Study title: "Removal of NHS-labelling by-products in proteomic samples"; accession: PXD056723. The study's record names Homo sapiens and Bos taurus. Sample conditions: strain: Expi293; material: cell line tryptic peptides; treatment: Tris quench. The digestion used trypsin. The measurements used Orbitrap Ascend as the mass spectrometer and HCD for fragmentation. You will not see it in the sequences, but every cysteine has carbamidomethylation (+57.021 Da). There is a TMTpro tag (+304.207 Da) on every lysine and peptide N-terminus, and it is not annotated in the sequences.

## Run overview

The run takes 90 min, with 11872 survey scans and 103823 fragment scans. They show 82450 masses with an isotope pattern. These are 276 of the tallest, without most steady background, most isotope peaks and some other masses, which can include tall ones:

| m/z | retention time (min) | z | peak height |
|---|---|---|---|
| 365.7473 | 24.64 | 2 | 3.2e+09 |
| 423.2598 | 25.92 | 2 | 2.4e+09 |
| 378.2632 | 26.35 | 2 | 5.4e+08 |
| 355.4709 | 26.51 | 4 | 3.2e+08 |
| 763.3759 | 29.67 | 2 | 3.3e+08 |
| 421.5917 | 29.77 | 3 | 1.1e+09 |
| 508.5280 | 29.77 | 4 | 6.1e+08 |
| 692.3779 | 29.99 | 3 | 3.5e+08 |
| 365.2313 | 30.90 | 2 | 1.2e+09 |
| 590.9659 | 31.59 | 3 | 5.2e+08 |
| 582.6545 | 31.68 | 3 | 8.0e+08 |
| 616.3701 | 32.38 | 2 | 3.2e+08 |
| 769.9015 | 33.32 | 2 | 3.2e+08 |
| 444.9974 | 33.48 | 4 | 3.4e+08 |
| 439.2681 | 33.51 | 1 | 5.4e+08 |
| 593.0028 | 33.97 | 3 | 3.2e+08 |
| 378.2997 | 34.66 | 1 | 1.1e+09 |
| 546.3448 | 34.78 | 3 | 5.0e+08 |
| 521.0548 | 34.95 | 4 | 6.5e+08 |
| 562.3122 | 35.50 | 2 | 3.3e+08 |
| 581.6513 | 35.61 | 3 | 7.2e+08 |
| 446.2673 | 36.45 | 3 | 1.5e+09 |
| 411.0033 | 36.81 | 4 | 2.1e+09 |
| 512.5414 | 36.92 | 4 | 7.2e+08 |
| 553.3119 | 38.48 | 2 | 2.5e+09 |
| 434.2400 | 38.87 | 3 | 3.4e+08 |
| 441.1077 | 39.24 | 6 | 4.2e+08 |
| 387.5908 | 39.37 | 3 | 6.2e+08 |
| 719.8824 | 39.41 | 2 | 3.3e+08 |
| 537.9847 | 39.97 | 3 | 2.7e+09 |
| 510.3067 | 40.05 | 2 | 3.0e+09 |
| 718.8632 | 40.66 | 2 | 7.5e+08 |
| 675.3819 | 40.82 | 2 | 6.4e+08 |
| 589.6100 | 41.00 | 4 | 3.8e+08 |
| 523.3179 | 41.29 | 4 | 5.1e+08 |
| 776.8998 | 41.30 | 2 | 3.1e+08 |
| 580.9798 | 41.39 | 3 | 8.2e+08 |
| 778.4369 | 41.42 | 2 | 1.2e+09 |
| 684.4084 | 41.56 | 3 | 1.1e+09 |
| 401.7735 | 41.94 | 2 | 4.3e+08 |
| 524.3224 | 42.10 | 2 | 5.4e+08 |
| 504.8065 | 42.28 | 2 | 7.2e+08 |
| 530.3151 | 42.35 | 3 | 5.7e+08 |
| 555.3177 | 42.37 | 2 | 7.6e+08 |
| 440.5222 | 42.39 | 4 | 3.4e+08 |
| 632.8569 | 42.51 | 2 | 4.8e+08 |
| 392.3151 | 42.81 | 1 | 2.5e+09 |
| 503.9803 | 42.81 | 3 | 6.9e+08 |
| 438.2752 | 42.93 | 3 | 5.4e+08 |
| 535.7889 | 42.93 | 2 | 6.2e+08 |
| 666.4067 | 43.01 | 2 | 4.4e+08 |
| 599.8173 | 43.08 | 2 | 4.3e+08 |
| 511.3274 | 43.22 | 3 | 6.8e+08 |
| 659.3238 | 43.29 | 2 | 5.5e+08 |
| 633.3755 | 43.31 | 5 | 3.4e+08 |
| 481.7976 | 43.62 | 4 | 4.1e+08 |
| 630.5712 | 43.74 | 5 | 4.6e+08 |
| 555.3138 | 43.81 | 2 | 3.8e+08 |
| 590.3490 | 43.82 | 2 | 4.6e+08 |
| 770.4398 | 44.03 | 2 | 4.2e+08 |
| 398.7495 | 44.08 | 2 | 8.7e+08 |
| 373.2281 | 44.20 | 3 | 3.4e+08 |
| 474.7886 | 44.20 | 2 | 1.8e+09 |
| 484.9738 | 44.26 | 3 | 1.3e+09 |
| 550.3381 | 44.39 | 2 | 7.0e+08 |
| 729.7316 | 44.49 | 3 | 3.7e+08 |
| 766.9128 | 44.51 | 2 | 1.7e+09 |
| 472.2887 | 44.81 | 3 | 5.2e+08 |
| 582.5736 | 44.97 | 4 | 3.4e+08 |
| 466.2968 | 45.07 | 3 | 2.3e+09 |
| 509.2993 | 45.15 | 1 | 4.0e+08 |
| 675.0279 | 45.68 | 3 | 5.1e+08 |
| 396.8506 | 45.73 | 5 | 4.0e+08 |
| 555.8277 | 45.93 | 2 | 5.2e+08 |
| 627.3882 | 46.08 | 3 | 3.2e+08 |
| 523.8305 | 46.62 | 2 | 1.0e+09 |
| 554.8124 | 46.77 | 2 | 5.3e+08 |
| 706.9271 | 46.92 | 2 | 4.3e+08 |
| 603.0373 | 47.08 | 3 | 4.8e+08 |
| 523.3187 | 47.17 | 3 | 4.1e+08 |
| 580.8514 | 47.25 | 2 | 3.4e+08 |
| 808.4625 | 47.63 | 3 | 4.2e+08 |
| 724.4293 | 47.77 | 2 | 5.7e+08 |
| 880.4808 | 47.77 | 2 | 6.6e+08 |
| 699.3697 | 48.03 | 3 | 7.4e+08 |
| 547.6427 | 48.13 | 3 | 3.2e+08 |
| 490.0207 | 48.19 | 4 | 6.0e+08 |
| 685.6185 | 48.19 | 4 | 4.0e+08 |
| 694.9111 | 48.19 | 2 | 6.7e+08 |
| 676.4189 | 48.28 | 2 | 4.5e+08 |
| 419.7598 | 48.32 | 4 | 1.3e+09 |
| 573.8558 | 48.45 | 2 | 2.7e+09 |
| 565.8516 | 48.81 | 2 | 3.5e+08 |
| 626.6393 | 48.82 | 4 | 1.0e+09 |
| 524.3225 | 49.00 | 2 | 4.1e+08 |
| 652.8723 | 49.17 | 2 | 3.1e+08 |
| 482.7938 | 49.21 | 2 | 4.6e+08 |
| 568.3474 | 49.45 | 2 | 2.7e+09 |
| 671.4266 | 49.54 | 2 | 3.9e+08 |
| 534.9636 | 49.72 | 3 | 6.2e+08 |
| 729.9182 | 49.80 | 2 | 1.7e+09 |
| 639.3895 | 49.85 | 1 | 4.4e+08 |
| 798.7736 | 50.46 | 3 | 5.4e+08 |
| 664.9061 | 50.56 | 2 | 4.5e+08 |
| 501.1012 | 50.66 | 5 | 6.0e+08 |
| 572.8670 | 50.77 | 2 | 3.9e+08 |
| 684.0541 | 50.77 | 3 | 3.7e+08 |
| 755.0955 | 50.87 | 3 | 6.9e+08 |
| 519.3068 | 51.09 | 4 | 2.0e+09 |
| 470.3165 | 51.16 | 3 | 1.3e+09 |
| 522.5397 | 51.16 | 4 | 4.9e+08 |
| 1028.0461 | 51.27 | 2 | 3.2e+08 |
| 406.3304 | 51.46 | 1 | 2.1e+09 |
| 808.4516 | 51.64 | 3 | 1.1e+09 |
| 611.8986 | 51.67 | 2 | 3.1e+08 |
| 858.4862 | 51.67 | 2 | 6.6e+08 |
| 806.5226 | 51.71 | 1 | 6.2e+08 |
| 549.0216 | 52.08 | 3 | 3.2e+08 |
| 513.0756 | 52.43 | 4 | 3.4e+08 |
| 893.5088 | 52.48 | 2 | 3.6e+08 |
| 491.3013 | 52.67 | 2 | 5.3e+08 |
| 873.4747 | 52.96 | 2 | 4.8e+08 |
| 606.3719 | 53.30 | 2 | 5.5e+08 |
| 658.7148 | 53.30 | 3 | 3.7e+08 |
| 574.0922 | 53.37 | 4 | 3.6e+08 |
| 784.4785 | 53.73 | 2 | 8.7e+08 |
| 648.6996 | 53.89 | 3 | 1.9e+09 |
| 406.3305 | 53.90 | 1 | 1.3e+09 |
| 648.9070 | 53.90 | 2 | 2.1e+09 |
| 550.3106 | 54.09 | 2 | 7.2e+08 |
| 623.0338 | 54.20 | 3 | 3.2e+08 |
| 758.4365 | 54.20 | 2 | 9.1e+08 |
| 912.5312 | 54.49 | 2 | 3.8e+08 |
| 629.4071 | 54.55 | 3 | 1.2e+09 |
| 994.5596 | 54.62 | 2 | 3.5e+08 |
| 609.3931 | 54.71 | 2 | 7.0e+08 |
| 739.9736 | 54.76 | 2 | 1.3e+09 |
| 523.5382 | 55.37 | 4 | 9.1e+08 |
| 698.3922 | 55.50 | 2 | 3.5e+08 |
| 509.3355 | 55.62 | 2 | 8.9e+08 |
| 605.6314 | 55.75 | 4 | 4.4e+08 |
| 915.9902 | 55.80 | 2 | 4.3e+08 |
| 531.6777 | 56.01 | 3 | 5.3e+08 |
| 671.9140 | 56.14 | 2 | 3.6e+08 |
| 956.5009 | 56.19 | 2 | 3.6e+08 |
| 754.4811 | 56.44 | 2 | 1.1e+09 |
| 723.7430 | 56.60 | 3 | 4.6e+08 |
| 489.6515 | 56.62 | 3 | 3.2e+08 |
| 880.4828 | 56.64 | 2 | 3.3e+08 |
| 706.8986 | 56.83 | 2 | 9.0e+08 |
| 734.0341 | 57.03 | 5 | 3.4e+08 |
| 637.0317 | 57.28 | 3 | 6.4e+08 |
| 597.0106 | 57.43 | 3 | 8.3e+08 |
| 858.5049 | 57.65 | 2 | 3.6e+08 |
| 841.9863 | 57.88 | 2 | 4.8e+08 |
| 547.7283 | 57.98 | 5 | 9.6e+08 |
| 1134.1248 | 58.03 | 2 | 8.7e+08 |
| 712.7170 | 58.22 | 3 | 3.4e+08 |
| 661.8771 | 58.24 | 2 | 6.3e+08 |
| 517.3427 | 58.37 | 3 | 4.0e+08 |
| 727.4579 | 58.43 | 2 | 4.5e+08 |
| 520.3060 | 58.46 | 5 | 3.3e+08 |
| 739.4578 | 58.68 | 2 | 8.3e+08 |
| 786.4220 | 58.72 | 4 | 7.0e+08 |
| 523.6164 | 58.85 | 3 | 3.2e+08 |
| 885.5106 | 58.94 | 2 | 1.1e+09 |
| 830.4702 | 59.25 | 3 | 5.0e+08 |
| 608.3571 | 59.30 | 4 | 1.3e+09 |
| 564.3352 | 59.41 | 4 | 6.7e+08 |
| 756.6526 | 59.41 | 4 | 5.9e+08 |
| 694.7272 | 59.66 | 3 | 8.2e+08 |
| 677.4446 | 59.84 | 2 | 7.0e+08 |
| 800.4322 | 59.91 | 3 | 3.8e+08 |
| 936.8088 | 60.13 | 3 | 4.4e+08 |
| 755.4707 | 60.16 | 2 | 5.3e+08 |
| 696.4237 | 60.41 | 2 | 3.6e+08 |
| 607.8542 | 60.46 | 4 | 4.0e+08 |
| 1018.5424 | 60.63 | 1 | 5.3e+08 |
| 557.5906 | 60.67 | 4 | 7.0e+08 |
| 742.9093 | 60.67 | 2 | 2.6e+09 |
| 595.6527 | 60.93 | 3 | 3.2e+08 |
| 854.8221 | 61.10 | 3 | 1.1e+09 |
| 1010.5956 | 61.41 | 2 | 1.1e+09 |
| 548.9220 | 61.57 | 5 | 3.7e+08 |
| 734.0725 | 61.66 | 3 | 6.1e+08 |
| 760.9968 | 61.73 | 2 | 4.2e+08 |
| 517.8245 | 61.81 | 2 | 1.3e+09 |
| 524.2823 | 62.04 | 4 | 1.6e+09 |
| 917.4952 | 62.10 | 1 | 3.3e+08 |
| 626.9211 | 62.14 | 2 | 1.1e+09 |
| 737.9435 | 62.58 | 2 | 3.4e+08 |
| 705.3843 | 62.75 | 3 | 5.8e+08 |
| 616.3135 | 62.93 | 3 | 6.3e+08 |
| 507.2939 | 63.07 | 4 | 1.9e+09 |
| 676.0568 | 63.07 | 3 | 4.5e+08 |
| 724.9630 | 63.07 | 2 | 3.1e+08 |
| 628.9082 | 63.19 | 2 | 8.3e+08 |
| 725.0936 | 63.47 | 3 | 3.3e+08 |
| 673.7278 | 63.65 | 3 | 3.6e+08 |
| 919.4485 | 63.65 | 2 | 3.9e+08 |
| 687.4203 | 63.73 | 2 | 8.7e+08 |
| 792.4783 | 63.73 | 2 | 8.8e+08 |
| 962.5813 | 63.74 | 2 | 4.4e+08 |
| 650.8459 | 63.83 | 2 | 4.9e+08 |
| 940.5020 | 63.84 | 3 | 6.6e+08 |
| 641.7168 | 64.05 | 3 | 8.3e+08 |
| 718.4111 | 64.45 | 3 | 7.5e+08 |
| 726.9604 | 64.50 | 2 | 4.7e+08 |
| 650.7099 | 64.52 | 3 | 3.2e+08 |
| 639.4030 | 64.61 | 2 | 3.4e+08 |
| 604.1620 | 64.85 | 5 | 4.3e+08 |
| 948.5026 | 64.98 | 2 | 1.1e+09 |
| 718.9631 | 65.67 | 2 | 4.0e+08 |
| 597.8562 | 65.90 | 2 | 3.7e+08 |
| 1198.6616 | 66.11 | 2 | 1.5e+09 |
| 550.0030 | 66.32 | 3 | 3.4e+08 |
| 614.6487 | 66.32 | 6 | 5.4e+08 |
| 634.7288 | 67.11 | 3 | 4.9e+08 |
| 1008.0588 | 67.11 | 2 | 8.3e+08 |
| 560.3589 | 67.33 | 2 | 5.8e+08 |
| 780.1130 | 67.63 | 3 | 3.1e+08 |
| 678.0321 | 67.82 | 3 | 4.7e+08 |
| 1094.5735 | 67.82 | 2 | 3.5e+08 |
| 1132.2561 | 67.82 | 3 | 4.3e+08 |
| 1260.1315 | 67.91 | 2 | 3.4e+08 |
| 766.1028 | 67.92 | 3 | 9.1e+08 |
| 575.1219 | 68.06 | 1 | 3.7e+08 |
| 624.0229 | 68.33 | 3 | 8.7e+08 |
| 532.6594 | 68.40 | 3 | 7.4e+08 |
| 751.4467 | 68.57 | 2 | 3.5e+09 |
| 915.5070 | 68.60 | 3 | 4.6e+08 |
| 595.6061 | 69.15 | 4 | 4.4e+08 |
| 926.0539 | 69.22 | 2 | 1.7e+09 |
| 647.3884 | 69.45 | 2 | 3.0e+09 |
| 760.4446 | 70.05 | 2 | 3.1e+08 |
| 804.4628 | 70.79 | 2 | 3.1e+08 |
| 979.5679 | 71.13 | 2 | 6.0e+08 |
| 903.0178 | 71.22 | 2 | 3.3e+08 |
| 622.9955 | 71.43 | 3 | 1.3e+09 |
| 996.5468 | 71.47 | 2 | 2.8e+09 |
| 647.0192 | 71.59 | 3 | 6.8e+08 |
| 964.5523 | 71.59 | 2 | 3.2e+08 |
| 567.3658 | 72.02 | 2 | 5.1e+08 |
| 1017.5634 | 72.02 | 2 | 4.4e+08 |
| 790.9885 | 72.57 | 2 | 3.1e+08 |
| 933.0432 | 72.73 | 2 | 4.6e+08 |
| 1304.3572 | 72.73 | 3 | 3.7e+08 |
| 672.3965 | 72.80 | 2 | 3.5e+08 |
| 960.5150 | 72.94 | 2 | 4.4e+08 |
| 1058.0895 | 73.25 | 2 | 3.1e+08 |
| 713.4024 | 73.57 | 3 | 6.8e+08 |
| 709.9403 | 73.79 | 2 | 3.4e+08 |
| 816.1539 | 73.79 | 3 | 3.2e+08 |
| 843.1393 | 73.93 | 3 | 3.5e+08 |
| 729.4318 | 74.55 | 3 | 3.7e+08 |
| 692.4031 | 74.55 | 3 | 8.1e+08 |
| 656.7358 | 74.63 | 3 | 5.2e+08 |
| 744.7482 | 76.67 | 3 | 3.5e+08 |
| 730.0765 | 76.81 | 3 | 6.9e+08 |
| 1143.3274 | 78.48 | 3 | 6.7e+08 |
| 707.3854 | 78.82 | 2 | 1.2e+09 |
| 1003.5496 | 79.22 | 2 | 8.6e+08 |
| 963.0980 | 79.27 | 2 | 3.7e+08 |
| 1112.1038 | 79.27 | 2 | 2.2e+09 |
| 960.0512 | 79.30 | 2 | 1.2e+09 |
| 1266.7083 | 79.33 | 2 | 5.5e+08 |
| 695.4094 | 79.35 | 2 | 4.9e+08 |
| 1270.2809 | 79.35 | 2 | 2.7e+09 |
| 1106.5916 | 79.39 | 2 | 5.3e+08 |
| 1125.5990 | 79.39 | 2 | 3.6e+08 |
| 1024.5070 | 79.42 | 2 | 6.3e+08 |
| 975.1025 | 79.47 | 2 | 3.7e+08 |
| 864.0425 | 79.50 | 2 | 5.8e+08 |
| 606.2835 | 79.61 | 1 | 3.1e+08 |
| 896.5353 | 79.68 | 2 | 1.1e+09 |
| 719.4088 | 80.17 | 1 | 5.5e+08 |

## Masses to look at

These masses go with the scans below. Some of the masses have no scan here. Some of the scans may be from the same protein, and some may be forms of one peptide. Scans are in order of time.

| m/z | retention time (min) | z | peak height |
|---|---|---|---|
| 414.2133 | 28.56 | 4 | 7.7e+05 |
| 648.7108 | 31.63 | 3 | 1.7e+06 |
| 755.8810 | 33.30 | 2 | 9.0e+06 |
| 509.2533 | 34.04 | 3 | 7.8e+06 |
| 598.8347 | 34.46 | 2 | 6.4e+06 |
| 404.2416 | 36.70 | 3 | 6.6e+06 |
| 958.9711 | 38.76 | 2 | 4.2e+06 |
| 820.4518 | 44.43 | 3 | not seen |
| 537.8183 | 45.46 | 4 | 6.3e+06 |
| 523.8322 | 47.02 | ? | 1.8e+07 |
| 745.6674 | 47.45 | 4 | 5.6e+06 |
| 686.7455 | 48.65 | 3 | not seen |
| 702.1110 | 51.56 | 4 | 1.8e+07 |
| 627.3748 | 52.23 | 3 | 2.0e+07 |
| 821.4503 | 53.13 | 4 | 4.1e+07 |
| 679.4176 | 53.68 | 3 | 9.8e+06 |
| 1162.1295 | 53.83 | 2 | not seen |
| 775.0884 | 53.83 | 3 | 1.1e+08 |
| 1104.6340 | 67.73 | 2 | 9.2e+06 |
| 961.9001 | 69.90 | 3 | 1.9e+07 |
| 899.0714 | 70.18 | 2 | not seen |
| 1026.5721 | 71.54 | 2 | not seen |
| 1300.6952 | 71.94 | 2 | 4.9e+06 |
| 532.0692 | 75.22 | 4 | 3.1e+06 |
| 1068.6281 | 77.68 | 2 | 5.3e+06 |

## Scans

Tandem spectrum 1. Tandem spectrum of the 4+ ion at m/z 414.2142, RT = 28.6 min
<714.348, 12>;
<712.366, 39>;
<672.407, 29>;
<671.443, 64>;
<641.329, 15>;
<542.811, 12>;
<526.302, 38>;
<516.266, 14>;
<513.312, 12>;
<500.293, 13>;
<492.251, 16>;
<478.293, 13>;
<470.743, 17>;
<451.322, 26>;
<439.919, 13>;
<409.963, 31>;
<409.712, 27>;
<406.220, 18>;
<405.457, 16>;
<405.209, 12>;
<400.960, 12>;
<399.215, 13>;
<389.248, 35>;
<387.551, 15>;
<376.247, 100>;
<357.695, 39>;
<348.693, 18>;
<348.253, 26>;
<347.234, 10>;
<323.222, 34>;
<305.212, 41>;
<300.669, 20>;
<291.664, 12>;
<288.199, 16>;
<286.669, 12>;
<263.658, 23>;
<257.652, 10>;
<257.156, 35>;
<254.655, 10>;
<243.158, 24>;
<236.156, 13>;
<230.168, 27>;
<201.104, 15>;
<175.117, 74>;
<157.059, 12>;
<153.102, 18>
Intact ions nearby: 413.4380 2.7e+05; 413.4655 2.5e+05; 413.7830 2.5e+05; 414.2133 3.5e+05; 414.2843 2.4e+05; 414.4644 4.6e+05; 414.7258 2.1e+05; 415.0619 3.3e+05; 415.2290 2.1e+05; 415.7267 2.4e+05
Fragment ions:
y(1) 175.117
y(2) 288.199
y(3) 389.248
y(4) 526.302
y(4)++ 263.658
y(5) 641.329
y(6) 712.366
b(1) 376.247
b(2) 513.312
b(2)++ 257.156
b(3)++ 300.669
b(4)++ 357.695
b(5)++ 406.220
y(4)-H2O++ 254.655
b(3)-H2O++ 291.664
b(4)-H2O++ 348.693
a(1) 348.253
precursor-H2O++++ 409.712
precursor-NH3++++ 409.963
intact tag 305.212
Hits:
  AHSNPMADHTLR (prob. 99%)

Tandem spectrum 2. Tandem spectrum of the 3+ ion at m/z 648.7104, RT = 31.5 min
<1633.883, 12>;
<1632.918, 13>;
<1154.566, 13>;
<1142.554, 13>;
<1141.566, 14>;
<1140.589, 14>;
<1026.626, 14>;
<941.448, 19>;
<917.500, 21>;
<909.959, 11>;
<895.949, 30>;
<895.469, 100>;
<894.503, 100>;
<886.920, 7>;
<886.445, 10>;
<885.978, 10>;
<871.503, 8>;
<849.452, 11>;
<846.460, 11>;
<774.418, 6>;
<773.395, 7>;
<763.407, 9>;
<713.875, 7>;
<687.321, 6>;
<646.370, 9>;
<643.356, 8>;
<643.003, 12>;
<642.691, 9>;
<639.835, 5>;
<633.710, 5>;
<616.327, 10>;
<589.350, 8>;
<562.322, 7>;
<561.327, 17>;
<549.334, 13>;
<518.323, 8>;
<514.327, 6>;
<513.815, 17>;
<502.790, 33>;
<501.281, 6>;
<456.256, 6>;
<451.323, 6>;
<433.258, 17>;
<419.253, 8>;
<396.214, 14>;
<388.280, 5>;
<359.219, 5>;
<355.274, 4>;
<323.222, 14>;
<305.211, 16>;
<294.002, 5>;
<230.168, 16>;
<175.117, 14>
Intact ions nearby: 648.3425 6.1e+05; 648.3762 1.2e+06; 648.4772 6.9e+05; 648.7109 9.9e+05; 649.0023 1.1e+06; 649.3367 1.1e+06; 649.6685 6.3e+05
Fragment ions:
y(1) 175.117
y(6) 1026.626
y(6)++ 513.815
y(7)++ 549.334
b(1) 419.253
b(2) 518.323
b(3) 589.350
b(4) 646.370
b(6) 846.460
b(7) 917.500
precursor-NH3+++ 642.691
intact tag 305.211
Hits:
  NVAGAEAPPPQKR as its M+1 isotope (prob. 80%)

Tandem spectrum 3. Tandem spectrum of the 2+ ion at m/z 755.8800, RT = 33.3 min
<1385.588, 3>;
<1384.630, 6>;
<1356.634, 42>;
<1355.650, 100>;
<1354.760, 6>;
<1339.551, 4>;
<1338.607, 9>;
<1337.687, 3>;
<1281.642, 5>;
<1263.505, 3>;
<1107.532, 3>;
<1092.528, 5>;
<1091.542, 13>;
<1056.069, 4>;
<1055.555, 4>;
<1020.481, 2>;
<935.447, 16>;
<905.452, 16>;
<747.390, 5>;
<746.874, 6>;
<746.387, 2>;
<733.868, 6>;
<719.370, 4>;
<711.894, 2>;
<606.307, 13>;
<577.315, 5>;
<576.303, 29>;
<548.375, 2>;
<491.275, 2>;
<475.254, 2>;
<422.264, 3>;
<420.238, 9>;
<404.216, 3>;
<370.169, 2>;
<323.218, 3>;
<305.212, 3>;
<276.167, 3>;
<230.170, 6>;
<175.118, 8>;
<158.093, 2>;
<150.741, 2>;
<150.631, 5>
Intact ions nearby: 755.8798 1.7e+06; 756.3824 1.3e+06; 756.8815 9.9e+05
Fragment ions:
y(1) 175.118
y(2) 276.167
y(3) 404.216
y(4) 475.254
y(5) 576.303
y(8) 905.452
y(9) 1020.481
y(10) 1091.542
b(1) 420.238
b(2) 491.275
b(3) 606.307
b(4) 719.370
b(6) 935.447
b(8) 1107.532
y(1)-NH3 158.093
precursor-H2O++ 746.874
intact tag 305.212
Hits:
  DADLTDTAQTR (prob. 99%)

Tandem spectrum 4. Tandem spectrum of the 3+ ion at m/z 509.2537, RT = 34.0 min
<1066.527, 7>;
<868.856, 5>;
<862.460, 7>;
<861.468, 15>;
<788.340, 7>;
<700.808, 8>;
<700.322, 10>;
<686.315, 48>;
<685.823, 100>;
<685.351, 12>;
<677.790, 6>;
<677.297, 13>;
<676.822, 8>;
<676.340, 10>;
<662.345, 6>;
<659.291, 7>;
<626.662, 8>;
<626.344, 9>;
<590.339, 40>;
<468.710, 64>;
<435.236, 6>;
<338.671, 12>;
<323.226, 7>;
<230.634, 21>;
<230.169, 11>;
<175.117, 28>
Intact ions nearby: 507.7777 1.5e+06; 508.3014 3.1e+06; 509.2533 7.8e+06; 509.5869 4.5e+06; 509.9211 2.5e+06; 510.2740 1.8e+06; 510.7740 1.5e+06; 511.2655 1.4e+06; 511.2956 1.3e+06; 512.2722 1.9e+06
Fragment ions:
y(1) 175.117
y(3)++ 230.634
y(5) 676.340
y(5)++ 338.671
y(7)++ 468.710
b(3) 590.339
y(6)-NH3 788.340
Hits:
  GLDMETDRER (prob. 90%)

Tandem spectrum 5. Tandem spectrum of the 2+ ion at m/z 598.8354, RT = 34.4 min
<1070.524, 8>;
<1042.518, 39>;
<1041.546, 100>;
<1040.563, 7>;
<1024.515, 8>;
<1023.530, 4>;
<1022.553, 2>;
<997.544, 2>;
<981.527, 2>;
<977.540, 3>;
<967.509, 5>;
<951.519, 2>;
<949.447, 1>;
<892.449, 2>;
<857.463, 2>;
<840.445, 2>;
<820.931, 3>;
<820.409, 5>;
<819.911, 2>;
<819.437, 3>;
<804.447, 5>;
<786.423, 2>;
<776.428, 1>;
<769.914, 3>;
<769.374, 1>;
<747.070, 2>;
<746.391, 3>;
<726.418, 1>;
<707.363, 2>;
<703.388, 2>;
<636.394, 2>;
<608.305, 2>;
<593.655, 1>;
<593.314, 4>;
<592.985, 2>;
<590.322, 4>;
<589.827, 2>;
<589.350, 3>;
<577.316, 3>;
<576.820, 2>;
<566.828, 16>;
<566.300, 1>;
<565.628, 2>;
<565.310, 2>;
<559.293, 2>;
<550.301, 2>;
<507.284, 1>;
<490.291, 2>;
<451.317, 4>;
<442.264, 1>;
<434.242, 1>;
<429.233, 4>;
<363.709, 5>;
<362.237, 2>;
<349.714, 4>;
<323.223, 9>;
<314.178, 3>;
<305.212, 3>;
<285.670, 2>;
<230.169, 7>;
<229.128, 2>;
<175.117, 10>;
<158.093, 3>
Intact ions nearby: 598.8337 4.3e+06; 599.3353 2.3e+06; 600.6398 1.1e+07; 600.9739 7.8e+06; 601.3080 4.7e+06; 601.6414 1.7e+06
Fragment ions:
y(1) 175.117
y(6) 608.305
b(1) 362.237
b(2) 490.291
b(6) 804.447
b(7) 951.519
b(8) 1022.553
y(1)-NH3 158.093
y(2)-NH3 229.128
precursor-H2O++ 589.827
precursor-NH3++ 590.322
intact tag 305.212
Hits:
  GQVGGTFAR (prob. 90%)

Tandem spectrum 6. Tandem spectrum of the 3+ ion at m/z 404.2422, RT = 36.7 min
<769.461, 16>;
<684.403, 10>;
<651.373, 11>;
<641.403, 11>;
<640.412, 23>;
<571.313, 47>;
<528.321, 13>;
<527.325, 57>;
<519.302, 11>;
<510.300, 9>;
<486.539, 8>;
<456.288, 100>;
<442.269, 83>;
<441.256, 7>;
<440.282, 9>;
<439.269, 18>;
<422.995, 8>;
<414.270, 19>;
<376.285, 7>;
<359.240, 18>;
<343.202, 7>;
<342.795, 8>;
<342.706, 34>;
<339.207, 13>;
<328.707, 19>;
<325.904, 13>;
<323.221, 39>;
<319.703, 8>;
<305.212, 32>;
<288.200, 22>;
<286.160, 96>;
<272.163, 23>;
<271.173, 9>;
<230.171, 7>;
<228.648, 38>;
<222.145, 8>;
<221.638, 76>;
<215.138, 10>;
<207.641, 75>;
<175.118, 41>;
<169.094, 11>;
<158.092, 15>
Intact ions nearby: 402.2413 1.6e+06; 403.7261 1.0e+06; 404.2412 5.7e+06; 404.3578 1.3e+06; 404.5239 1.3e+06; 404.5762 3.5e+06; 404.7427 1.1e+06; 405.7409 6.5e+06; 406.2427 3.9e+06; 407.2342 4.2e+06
Fragment ions:
y(1) 175.118
y(2) 288.200
y(3) 359.240
y(4) 456.288
y(4)++ 228.648
y(5) 527.325
y(6) 640.412
y(7) 769.461
b(1) 442.269
b(1)++ 221.638
b(2) 571.313
b(2)++ 286.160
b(3) 684.403
b(3)++ 342.706
y(1)-NH3 158.092
y(2)-NH3 271.173
y(4)-NH3 439.269
y(5)-NH3 510.300
a(1) 414.270
internal AP 169.094
intact tag 305.212
Hits:
  HELAPALR (prob. 99%)

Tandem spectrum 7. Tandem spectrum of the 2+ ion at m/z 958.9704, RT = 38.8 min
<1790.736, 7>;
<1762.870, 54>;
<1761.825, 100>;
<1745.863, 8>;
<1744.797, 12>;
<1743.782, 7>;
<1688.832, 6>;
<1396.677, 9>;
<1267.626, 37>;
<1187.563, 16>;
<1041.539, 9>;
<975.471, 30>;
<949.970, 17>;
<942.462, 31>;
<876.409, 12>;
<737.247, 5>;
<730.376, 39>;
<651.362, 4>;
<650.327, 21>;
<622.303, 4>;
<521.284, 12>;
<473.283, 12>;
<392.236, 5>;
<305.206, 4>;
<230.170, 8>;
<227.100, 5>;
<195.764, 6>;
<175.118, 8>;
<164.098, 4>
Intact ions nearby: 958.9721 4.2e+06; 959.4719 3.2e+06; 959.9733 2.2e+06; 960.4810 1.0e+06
Fragment ions:
y(1) 175.118
y(4) 473.283
y(6) 730.376
y(8) 942.462
y(9) 1041.539
y(11) 1267.626
y(12) 1396.677
b(2) 521.284
b(3) 650.327
b(8) 1187.563
precursor-H2O++ 949.970
internal EP 227.100
Hits:
  SEEPEVPDQEGLQR (prob. 99%)

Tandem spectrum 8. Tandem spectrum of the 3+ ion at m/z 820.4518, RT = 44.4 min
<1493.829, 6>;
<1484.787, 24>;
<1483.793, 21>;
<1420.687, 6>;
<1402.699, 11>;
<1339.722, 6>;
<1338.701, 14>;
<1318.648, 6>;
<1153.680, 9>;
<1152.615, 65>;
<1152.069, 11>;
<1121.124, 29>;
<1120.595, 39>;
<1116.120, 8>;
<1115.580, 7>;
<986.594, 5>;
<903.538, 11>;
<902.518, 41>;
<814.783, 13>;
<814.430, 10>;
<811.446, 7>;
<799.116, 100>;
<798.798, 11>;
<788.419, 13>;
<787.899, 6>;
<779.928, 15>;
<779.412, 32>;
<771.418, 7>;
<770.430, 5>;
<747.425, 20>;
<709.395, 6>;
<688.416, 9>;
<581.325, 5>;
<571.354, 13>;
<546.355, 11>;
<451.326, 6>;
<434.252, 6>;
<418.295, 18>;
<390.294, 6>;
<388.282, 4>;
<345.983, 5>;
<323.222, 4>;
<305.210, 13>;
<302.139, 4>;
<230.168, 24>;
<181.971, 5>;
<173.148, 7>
Fragment ions:
y(3) 709.395
y(4)++ 571.354
y(8)++ 779.412
b(1) 418.295
b(2) 546.355
b(4) 688.416
b(6) 902.518
b(10) 1318.648
y(7)-NH3 1483.793
y(8)-CH4SO 1493.829
y(8)-H2O++ 770.430
a(1) 390.294
precursor-CH4SO+++ 799.116
precursor-NH3+++ 814.783
intact tag 305.210
y(7)-NH3 M+1 1484.787
Hits:
  LQAAVDGPM(ox)DKKEE (prob. 90%)

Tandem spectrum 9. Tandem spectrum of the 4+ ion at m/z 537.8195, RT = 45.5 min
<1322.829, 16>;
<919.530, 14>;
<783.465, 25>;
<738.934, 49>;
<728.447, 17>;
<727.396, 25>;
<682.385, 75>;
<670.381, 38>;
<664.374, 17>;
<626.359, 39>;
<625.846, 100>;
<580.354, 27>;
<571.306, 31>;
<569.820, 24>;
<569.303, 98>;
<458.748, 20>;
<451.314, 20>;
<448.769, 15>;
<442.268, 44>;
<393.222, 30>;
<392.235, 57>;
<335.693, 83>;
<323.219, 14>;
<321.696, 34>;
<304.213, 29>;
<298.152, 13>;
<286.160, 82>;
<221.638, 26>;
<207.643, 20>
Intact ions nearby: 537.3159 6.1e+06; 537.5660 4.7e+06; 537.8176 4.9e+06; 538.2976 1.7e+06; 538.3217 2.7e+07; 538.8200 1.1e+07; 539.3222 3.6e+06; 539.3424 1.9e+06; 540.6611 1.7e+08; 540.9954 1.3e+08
Fragment ions:
y(1) 451.314
b(1) 442.268
b(1)++ 221.638
b(2) 571.306
b(2)++ 286.160
b(3) 670.381
b(3)++ 335.693
b(4) 783.465
b(4)++ 392.235
Hits:
  HEVLCRWILSVK (prob. 35%)

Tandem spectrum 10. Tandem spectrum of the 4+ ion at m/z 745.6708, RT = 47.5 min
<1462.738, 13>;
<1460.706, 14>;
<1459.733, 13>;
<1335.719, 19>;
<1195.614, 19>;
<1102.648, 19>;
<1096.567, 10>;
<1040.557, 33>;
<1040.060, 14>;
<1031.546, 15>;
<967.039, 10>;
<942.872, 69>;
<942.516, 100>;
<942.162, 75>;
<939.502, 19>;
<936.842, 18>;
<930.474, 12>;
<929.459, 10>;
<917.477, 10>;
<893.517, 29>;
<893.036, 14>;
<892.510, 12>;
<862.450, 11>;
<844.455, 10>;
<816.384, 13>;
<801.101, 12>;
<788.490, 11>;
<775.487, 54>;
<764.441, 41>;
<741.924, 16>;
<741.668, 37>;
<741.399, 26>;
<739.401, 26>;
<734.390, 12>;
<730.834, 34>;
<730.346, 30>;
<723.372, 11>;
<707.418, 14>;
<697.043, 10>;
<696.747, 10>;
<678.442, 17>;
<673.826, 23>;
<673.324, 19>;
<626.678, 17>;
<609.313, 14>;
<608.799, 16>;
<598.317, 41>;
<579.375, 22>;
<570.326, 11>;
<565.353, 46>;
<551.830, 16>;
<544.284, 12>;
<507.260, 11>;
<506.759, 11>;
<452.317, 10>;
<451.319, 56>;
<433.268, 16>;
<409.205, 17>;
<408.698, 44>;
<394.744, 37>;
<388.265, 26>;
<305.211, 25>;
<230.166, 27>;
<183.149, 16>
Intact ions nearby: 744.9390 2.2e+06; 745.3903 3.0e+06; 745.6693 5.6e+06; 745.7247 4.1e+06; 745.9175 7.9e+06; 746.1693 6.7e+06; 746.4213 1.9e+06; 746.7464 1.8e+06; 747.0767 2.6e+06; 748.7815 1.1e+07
Fragment ions:
y(1) 451.319
y(2) 579.375
y(4) 764.441
y(5) 892.510
y(7) 1102.648
y(7)++ 551.830
y(10)++ 893.036
b(4) 788.490
b(4)++ 394.744
b(7) 1195.614
b(7)++ 598.317
b(9)++ 723.372
b(10)++ 939.502
b(10)+++ 626.678
b(13)+++ 739.401
b(15)+++ 801.101
precursor-NH3++++ 741.399
intact tag 305.211
Hits:
  VRIDEYDYSKPIQGQQK (prob. 99%)

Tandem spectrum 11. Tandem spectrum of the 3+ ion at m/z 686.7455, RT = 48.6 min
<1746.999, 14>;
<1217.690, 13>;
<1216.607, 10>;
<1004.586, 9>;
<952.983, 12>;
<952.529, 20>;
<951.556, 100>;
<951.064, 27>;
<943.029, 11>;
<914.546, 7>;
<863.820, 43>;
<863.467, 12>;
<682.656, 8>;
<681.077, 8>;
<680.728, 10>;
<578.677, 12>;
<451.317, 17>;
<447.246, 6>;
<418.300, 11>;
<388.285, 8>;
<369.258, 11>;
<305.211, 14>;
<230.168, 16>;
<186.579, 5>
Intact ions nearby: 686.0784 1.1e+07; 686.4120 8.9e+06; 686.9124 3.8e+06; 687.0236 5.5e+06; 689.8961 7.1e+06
Fragment ions: no ion series assigned
Hits: not identified

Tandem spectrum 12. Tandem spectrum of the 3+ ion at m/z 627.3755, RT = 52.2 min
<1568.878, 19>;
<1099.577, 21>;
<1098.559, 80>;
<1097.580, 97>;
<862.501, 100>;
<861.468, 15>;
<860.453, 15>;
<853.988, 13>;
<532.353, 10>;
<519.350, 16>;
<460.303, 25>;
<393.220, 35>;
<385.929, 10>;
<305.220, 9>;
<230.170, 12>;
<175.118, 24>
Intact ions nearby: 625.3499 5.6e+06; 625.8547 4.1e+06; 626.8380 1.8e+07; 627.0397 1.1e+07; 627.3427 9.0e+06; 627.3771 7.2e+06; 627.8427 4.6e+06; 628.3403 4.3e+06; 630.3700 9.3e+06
Fragment ions: no ion series assigned
Hits: unidentified

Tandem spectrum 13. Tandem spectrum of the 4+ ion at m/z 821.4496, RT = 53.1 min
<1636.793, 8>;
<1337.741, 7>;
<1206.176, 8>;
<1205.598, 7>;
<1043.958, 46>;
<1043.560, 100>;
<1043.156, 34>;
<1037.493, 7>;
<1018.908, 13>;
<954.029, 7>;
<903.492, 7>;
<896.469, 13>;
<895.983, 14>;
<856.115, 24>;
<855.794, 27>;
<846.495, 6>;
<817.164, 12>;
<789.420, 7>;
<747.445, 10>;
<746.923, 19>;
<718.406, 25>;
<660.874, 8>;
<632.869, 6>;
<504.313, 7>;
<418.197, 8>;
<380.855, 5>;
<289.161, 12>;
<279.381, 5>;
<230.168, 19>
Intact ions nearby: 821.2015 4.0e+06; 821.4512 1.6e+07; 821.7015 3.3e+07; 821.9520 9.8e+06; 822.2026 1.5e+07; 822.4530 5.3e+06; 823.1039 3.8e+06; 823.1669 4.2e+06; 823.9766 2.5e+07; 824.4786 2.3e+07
Fragment ions:
y(2) 289.161
y(3) 418.197
y(8)++ 660.874
y(13)++ 895.983
y(18)+++ 855.794
b(3) 504.313
b(5) 718.406
b(8)++ 632.869
b(10)++ 746.923
Hits:
  GAAVDGGKLDVGNAEVKLEEENR (prob. 90%)

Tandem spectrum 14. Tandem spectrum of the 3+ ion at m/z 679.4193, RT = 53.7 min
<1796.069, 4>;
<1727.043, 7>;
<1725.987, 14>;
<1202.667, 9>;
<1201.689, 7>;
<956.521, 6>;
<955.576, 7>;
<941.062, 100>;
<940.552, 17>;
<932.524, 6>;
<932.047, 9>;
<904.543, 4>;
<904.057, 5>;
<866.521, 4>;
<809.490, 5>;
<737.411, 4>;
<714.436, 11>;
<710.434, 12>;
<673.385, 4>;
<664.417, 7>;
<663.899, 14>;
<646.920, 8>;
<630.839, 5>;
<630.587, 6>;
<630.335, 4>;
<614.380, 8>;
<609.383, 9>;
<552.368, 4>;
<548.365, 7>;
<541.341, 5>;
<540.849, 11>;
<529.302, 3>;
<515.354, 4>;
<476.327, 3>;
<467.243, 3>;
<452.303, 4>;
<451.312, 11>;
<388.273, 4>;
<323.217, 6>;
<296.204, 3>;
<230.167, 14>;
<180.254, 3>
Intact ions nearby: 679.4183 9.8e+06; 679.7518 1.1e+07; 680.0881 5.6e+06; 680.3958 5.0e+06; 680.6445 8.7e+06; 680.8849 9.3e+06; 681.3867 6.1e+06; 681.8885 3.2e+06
Fragment ions:
y(1) 451.312
y(2) 552.368
y(3) 609.383
y(4) 710.434
y(5) 809.490
b(3)++ 476.327
b(4)++ 540.849
b(5)++ 614.380
b(7)++ 714.436
Hits:
  TKIEFVTGTK (prob. 99%)

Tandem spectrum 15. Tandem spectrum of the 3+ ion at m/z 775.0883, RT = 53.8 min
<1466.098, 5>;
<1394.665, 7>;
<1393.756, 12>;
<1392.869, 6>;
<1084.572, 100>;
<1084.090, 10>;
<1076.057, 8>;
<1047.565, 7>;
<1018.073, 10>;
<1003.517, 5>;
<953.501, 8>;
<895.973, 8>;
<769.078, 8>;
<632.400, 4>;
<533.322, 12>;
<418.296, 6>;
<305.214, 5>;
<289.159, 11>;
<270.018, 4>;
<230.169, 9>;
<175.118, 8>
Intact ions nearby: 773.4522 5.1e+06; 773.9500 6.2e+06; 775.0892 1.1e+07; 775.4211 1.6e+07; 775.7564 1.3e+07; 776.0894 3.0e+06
Fragment ions:
y(1) 175.118
y(2) 289.159
y(13)++ 895.973
y(14)++ 953.501
b(1) 418.296
b(2) 533.322
b(3) 632.400
b(7) 1003.517
b(13)++ 1018.073
b(8)-H2O 1084.572
precursor-H2O+++ 769.078
intact tag 305.214
Hits:
  LDVGNAEVKLEEENR (prob. 90%)

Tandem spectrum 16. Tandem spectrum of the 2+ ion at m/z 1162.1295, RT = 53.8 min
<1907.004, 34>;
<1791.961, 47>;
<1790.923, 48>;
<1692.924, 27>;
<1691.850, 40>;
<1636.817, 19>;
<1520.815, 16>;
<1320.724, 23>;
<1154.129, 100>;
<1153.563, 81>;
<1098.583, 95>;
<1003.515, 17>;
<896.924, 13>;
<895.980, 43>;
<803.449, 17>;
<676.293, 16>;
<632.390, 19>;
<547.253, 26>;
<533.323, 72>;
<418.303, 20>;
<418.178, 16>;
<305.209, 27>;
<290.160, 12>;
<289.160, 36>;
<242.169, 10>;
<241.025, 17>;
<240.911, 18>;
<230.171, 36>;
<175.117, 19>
The same neutral mass as scan 15, at another charge and at about the same time. Recurring here: that scan's b(1), b(2), b(3), b(7), y(1), y(2) and y(13)++.
Fragment ions:
y(1) 175.117
y(2) 289.160
y(4) 547.253
y(5) 676.293
y(8) 1320.724
y(10) 1520.815
y(12) 1691.850
y(13) 1790.923
y(13)++ 895.980
b(1) 418.303
b(2) 533.323
b(3) 632.390
b(5) 803.449
b(7) 1003.515
Hits:
  LDVGNAEVKLEEENR (prob. 99%)

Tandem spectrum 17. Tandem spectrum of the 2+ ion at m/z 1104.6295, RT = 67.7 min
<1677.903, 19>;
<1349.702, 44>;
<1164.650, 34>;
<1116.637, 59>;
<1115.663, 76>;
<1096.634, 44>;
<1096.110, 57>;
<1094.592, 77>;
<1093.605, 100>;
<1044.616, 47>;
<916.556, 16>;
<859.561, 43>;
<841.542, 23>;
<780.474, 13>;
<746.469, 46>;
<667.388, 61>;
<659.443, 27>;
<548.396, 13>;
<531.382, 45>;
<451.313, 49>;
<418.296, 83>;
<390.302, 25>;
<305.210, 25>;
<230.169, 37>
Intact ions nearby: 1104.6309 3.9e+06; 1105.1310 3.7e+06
Fragment ions:
y(1) 451.313
y(3) 667.388
y(4) 780.474
y(7) 1093.605
y(8) 1164.650
y(10) 1349.702
y(13) 1677.903
b(1) 418.296
b(2) 531.382
b(3) 659.443
b(4) 746.469
b(5) 859.561
b(6) 916.556
b(7) 1044.616
b(8) 1115.663
b(5)-H2O 841.542
a(1) 390.302
precursor-NH3++ 1096.110
intact tag 305.210
Hits:
  LLQSIGQAPESISEK (prob. 99%)

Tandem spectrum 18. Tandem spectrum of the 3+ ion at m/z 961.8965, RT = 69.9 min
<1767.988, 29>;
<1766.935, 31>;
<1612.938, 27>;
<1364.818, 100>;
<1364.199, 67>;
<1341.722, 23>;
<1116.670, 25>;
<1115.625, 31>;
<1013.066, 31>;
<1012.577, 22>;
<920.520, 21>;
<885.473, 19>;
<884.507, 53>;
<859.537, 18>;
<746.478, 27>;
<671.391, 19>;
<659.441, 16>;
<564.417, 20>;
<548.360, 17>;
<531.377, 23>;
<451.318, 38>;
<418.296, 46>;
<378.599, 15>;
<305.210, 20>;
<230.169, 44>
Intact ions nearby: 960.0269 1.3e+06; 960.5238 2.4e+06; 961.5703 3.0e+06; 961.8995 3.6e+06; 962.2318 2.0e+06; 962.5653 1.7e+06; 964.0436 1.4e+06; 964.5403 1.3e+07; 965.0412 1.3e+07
Fragment ions:
y(1) 451.318
y(10)++ 884.507
y(13)++ 1012.577
b(1) 418.296
b(2) 531.377
b(3) 659.441
b(4) 746.478
intact tag 305.210
Hits:
  LLQSIGQAPESISEKELK as its M+1 isotope (prob. 90%)

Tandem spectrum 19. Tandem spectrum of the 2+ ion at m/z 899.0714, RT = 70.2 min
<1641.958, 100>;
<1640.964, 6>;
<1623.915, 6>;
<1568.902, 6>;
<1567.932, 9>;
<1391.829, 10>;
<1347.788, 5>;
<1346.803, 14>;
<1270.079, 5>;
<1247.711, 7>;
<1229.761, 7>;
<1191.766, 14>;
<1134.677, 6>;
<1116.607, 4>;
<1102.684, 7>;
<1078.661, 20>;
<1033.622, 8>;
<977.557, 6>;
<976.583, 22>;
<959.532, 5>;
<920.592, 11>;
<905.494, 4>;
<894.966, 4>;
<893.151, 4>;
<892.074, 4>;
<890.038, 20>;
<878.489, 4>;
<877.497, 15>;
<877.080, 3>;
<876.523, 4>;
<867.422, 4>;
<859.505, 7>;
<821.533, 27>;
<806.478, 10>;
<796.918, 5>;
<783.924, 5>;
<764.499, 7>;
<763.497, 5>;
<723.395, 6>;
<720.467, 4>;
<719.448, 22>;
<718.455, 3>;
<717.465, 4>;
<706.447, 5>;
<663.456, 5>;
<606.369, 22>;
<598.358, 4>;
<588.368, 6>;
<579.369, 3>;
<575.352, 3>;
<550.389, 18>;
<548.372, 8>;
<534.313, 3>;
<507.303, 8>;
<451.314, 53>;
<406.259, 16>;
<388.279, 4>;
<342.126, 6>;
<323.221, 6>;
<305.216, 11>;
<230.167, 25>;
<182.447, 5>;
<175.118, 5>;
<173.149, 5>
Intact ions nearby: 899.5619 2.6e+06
Fragment ions:
y(1) 451.314
y(2) 550.389
y(3) 663.456
y(4) 764.499
y(5) 821.533
y(6) 920.592
y(8) 1078.661
y(9) 1191.766
b(1) 406.259
b(2) 507.303
b(3) 606.369
b(4) 719.448
b(5) 806.478
b(7) 976.583
b(8) 1033.622
b(9) 1134.677
b(11) 1346.803
b(3)-H2O 588.368
b(6)-H2O 859.505
b(10)-H2O 1229.761
precursor-H2O++ 890.038
Hits:
  TTVISAVGTIVK (prob. 90%)

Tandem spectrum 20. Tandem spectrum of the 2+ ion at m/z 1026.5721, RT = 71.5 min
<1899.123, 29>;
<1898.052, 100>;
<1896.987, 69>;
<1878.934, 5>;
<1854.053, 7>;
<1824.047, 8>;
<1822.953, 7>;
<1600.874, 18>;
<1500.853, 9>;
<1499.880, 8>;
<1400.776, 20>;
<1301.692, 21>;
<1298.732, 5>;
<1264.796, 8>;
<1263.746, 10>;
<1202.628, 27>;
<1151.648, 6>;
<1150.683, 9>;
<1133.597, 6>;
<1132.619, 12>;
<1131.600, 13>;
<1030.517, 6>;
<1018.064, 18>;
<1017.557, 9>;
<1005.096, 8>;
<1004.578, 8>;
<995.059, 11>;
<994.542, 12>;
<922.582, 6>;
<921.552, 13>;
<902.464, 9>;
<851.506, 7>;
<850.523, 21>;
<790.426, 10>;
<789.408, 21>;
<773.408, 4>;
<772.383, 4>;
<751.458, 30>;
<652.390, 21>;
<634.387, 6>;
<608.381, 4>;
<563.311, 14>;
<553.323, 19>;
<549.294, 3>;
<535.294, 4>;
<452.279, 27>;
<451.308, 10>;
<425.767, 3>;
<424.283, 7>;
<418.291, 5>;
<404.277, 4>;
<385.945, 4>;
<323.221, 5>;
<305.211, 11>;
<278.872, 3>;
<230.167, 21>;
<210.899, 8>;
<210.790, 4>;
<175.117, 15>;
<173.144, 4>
Fragment ions:
y(1) 175.117
y(5) 563.311
y(7) 789.408
y(10) 1131.600
y(11) 1202.628
y(12) 1301.692
y(13) 1400.776
y(15) 1600.874
b(1) 452.279
b(2) 553.323
b(3) 652.390
b(4) 751.458
b(5) 850.523
b(6) 921.552
b(8) 1150.683
b(9) 1263.746
y(7)-NH3 772.383
b(3)-H2O 634.387
a(1) 424.283
precursor-H2O++ 1017.557
precursor-NH3++ 1018.064
intact tag 305.211
Hits:
  FTVVVATQLPESTSLR (prob. 99%)

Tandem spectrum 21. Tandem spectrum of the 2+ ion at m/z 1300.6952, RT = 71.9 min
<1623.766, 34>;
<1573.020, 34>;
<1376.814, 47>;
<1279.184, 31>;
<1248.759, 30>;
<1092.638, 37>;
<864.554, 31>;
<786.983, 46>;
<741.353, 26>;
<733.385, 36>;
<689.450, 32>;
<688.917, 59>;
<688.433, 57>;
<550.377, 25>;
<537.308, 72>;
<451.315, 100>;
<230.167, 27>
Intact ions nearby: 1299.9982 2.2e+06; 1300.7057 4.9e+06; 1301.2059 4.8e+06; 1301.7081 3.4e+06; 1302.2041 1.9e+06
Fragment ions:
y(1) 451.315
y(5) 864.554
y(7) 1092.638
y(9) 1248.759
y(10) 1376.814
y(10)++ 688.917
b(12) 1623.766
Hits:
  EAVEQFESQGVDLSNIVK (prob. 90%)

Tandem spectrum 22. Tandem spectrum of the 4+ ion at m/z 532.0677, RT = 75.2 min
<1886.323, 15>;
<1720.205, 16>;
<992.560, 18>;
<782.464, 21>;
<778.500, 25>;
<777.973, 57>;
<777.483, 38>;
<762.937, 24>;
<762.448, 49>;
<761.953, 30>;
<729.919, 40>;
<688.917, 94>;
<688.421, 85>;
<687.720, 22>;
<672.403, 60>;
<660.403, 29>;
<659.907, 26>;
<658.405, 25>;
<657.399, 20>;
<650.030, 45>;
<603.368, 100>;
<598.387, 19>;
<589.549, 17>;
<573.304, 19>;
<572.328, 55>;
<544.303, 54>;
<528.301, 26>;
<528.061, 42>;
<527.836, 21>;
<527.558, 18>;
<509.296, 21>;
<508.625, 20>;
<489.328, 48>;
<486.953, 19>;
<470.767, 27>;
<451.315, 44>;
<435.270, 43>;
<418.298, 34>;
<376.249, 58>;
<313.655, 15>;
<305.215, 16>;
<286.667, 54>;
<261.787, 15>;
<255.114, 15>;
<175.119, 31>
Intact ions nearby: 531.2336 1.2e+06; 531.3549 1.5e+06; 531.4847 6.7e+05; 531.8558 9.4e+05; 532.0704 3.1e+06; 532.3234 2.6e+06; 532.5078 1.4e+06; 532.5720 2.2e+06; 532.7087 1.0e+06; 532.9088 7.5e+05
Fragment ions:
y(1) 175.119
y(3) 435.270
y(4) 572.328
y(4)++ 286.667
y(6) 782.464
y(11)++ 659.907
y(12)++ 688.421
y(13)++ 761.953
b(1) 376.249
b(2) 489.328
b(3) 603.368
b(10)++ 672.403
b(12)++ 777.483
intact tag 305.215
y(11)++ M+1 660.403
y(12)++ M+1 688.917
y(13)++ M+1 762.448
Hits:
  ALNFGLGRPLPLHFLR (prob. 99%)

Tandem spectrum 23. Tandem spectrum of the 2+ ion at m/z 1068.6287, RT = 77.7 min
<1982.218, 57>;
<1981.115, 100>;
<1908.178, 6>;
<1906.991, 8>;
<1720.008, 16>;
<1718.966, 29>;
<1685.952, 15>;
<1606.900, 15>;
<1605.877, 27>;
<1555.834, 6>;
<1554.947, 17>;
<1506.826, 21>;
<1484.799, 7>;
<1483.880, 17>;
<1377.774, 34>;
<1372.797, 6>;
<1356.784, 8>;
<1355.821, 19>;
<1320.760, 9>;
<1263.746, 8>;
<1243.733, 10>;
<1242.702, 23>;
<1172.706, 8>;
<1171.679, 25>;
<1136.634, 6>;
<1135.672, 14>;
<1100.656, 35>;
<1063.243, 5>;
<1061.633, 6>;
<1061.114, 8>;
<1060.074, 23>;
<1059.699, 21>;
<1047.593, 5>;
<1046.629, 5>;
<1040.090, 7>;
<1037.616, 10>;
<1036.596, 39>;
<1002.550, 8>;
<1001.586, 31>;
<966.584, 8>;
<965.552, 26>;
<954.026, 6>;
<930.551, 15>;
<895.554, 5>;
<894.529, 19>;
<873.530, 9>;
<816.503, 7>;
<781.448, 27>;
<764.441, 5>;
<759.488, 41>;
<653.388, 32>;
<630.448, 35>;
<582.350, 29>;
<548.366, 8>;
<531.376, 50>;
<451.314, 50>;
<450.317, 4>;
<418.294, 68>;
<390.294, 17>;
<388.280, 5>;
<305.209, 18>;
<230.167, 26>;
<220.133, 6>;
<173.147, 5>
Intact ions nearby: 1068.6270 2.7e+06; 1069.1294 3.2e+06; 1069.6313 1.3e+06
Fragment ions:
y(1) 451.314
y(2) 582.350
y(3) 653.388
y(4) 781.448
y(5) 894.529
y(6) 965.552
y(7) 1036.596
y(8) 1135.672
y(10) 1263.746
y(11) 1320.760
y(12) 1377.774
y(13) 1506.826
y(14) 1605.877
y(15) 1718.966
b(1) 418.294
b(2) 531.376
b(3) 630.448
b(4) 759.488
b(5) 816.503
b(6) 873.530
b(7) 930.551
b(8) 1001.586
b(9) 1100.656
b(10) 1171.679
b(12) 1355.821
b(13) 1483.880
b(14) 1554.947
b(15) 1685.952
y(4)-NH3 764.441
a(1) 390.294
Hits:
  IIVEGGGAVAALQAMK (prob. 99%)

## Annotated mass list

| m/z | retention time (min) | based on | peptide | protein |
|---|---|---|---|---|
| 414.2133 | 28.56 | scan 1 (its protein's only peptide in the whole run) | AHSNPMADHTLR | METTL1 (rests on one peptide) |
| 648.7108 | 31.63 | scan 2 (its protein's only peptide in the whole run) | NVAGAEAPPPQKR as its M+1 isotope (uncertain) | METTL1, if the peptide is right (rests on one peptide) |
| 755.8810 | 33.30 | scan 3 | DADLTDTAQTR | GFUS |
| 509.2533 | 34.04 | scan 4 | GLDMETDRER | MOV10 |
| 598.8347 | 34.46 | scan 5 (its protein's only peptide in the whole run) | GQVGGTFAR | POLA2 (rests on one peptide) |
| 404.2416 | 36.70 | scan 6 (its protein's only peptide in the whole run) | HELAPALR | FHOD1 (rests on one peptide) |
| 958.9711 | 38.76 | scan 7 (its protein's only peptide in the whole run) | SEEPEVPDQEGLQR | SPNS1 (rests on one peptide) |
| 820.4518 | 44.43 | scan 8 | LQAAVDGPM(ox)DKKEE | BCAP31 |
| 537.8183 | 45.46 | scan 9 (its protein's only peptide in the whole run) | HEVLCRWILSVK (only a guess) | PDE5A, if the peptide is right (rests on one peptide) |
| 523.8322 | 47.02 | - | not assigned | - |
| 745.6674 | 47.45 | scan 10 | VRIDEYDYSKPIQGQQK | SDHA |
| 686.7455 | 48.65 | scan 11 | not assigned | - |
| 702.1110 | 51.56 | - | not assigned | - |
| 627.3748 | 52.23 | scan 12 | not assigned | - |
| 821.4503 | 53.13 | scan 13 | GAAVDGGKLDVGNAEVKLEEENR | BCAP31 |
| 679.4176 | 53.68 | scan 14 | TKIEFVTGTK | SAP30BP |
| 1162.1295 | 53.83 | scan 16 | LDVGNAEVKLEEENR | BCAP31 |
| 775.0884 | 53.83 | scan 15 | LDVGNAEVKLEEENR | BCAP31 |
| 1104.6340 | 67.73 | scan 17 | LLQSIGQAPESISEK | NAE1 |
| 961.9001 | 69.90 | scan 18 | LLQSIGQAPESISEKELK as its M+1 isotope | NAE1 |
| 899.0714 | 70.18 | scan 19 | TTVISAVGTIVK | SAP30BP |
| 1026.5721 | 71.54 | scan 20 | FTVVVATQLPESTSLR | NAE1 |
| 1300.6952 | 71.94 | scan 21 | EAVEQFESQGVDLSNIVK | ARMC6 |
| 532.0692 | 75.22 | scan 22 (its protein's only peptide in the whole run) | ALNFGLGRPLPLHFLR | CCNB1 (rests on one peptide) |
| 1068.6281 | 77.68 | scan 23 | IIVEGGGAVAALQAMK | ARMC6 |

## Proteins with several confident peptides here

- Scans 8, 13, 15 and 16: 3 peptides of B-cell receptor-associated protein 31 (BCAP31, P51572). These scans cover residues 160-182 and 233-246 of its 246 residues.
- Scans 14 and 19: 2 peptides of SAP30-binding protein (SAP30BP, Q9UHR5). These scans cover residues 219-228 and 293-304 of its 308 residues.
- Scans 17, 18 and 20: 3 peptides of NEDD8-activating enzyme E1 regulatory subunit (NAE1, Q13564). These scans cover residues 123-138 and 364-381 of its 534 residues.
- Scans 21 and 23: 2 peptides of Armadillo repeat-containing protein 6 (ARMC6, Q6NXE6). These scans cover residues 57-74 and 407-422 of its 501 residues.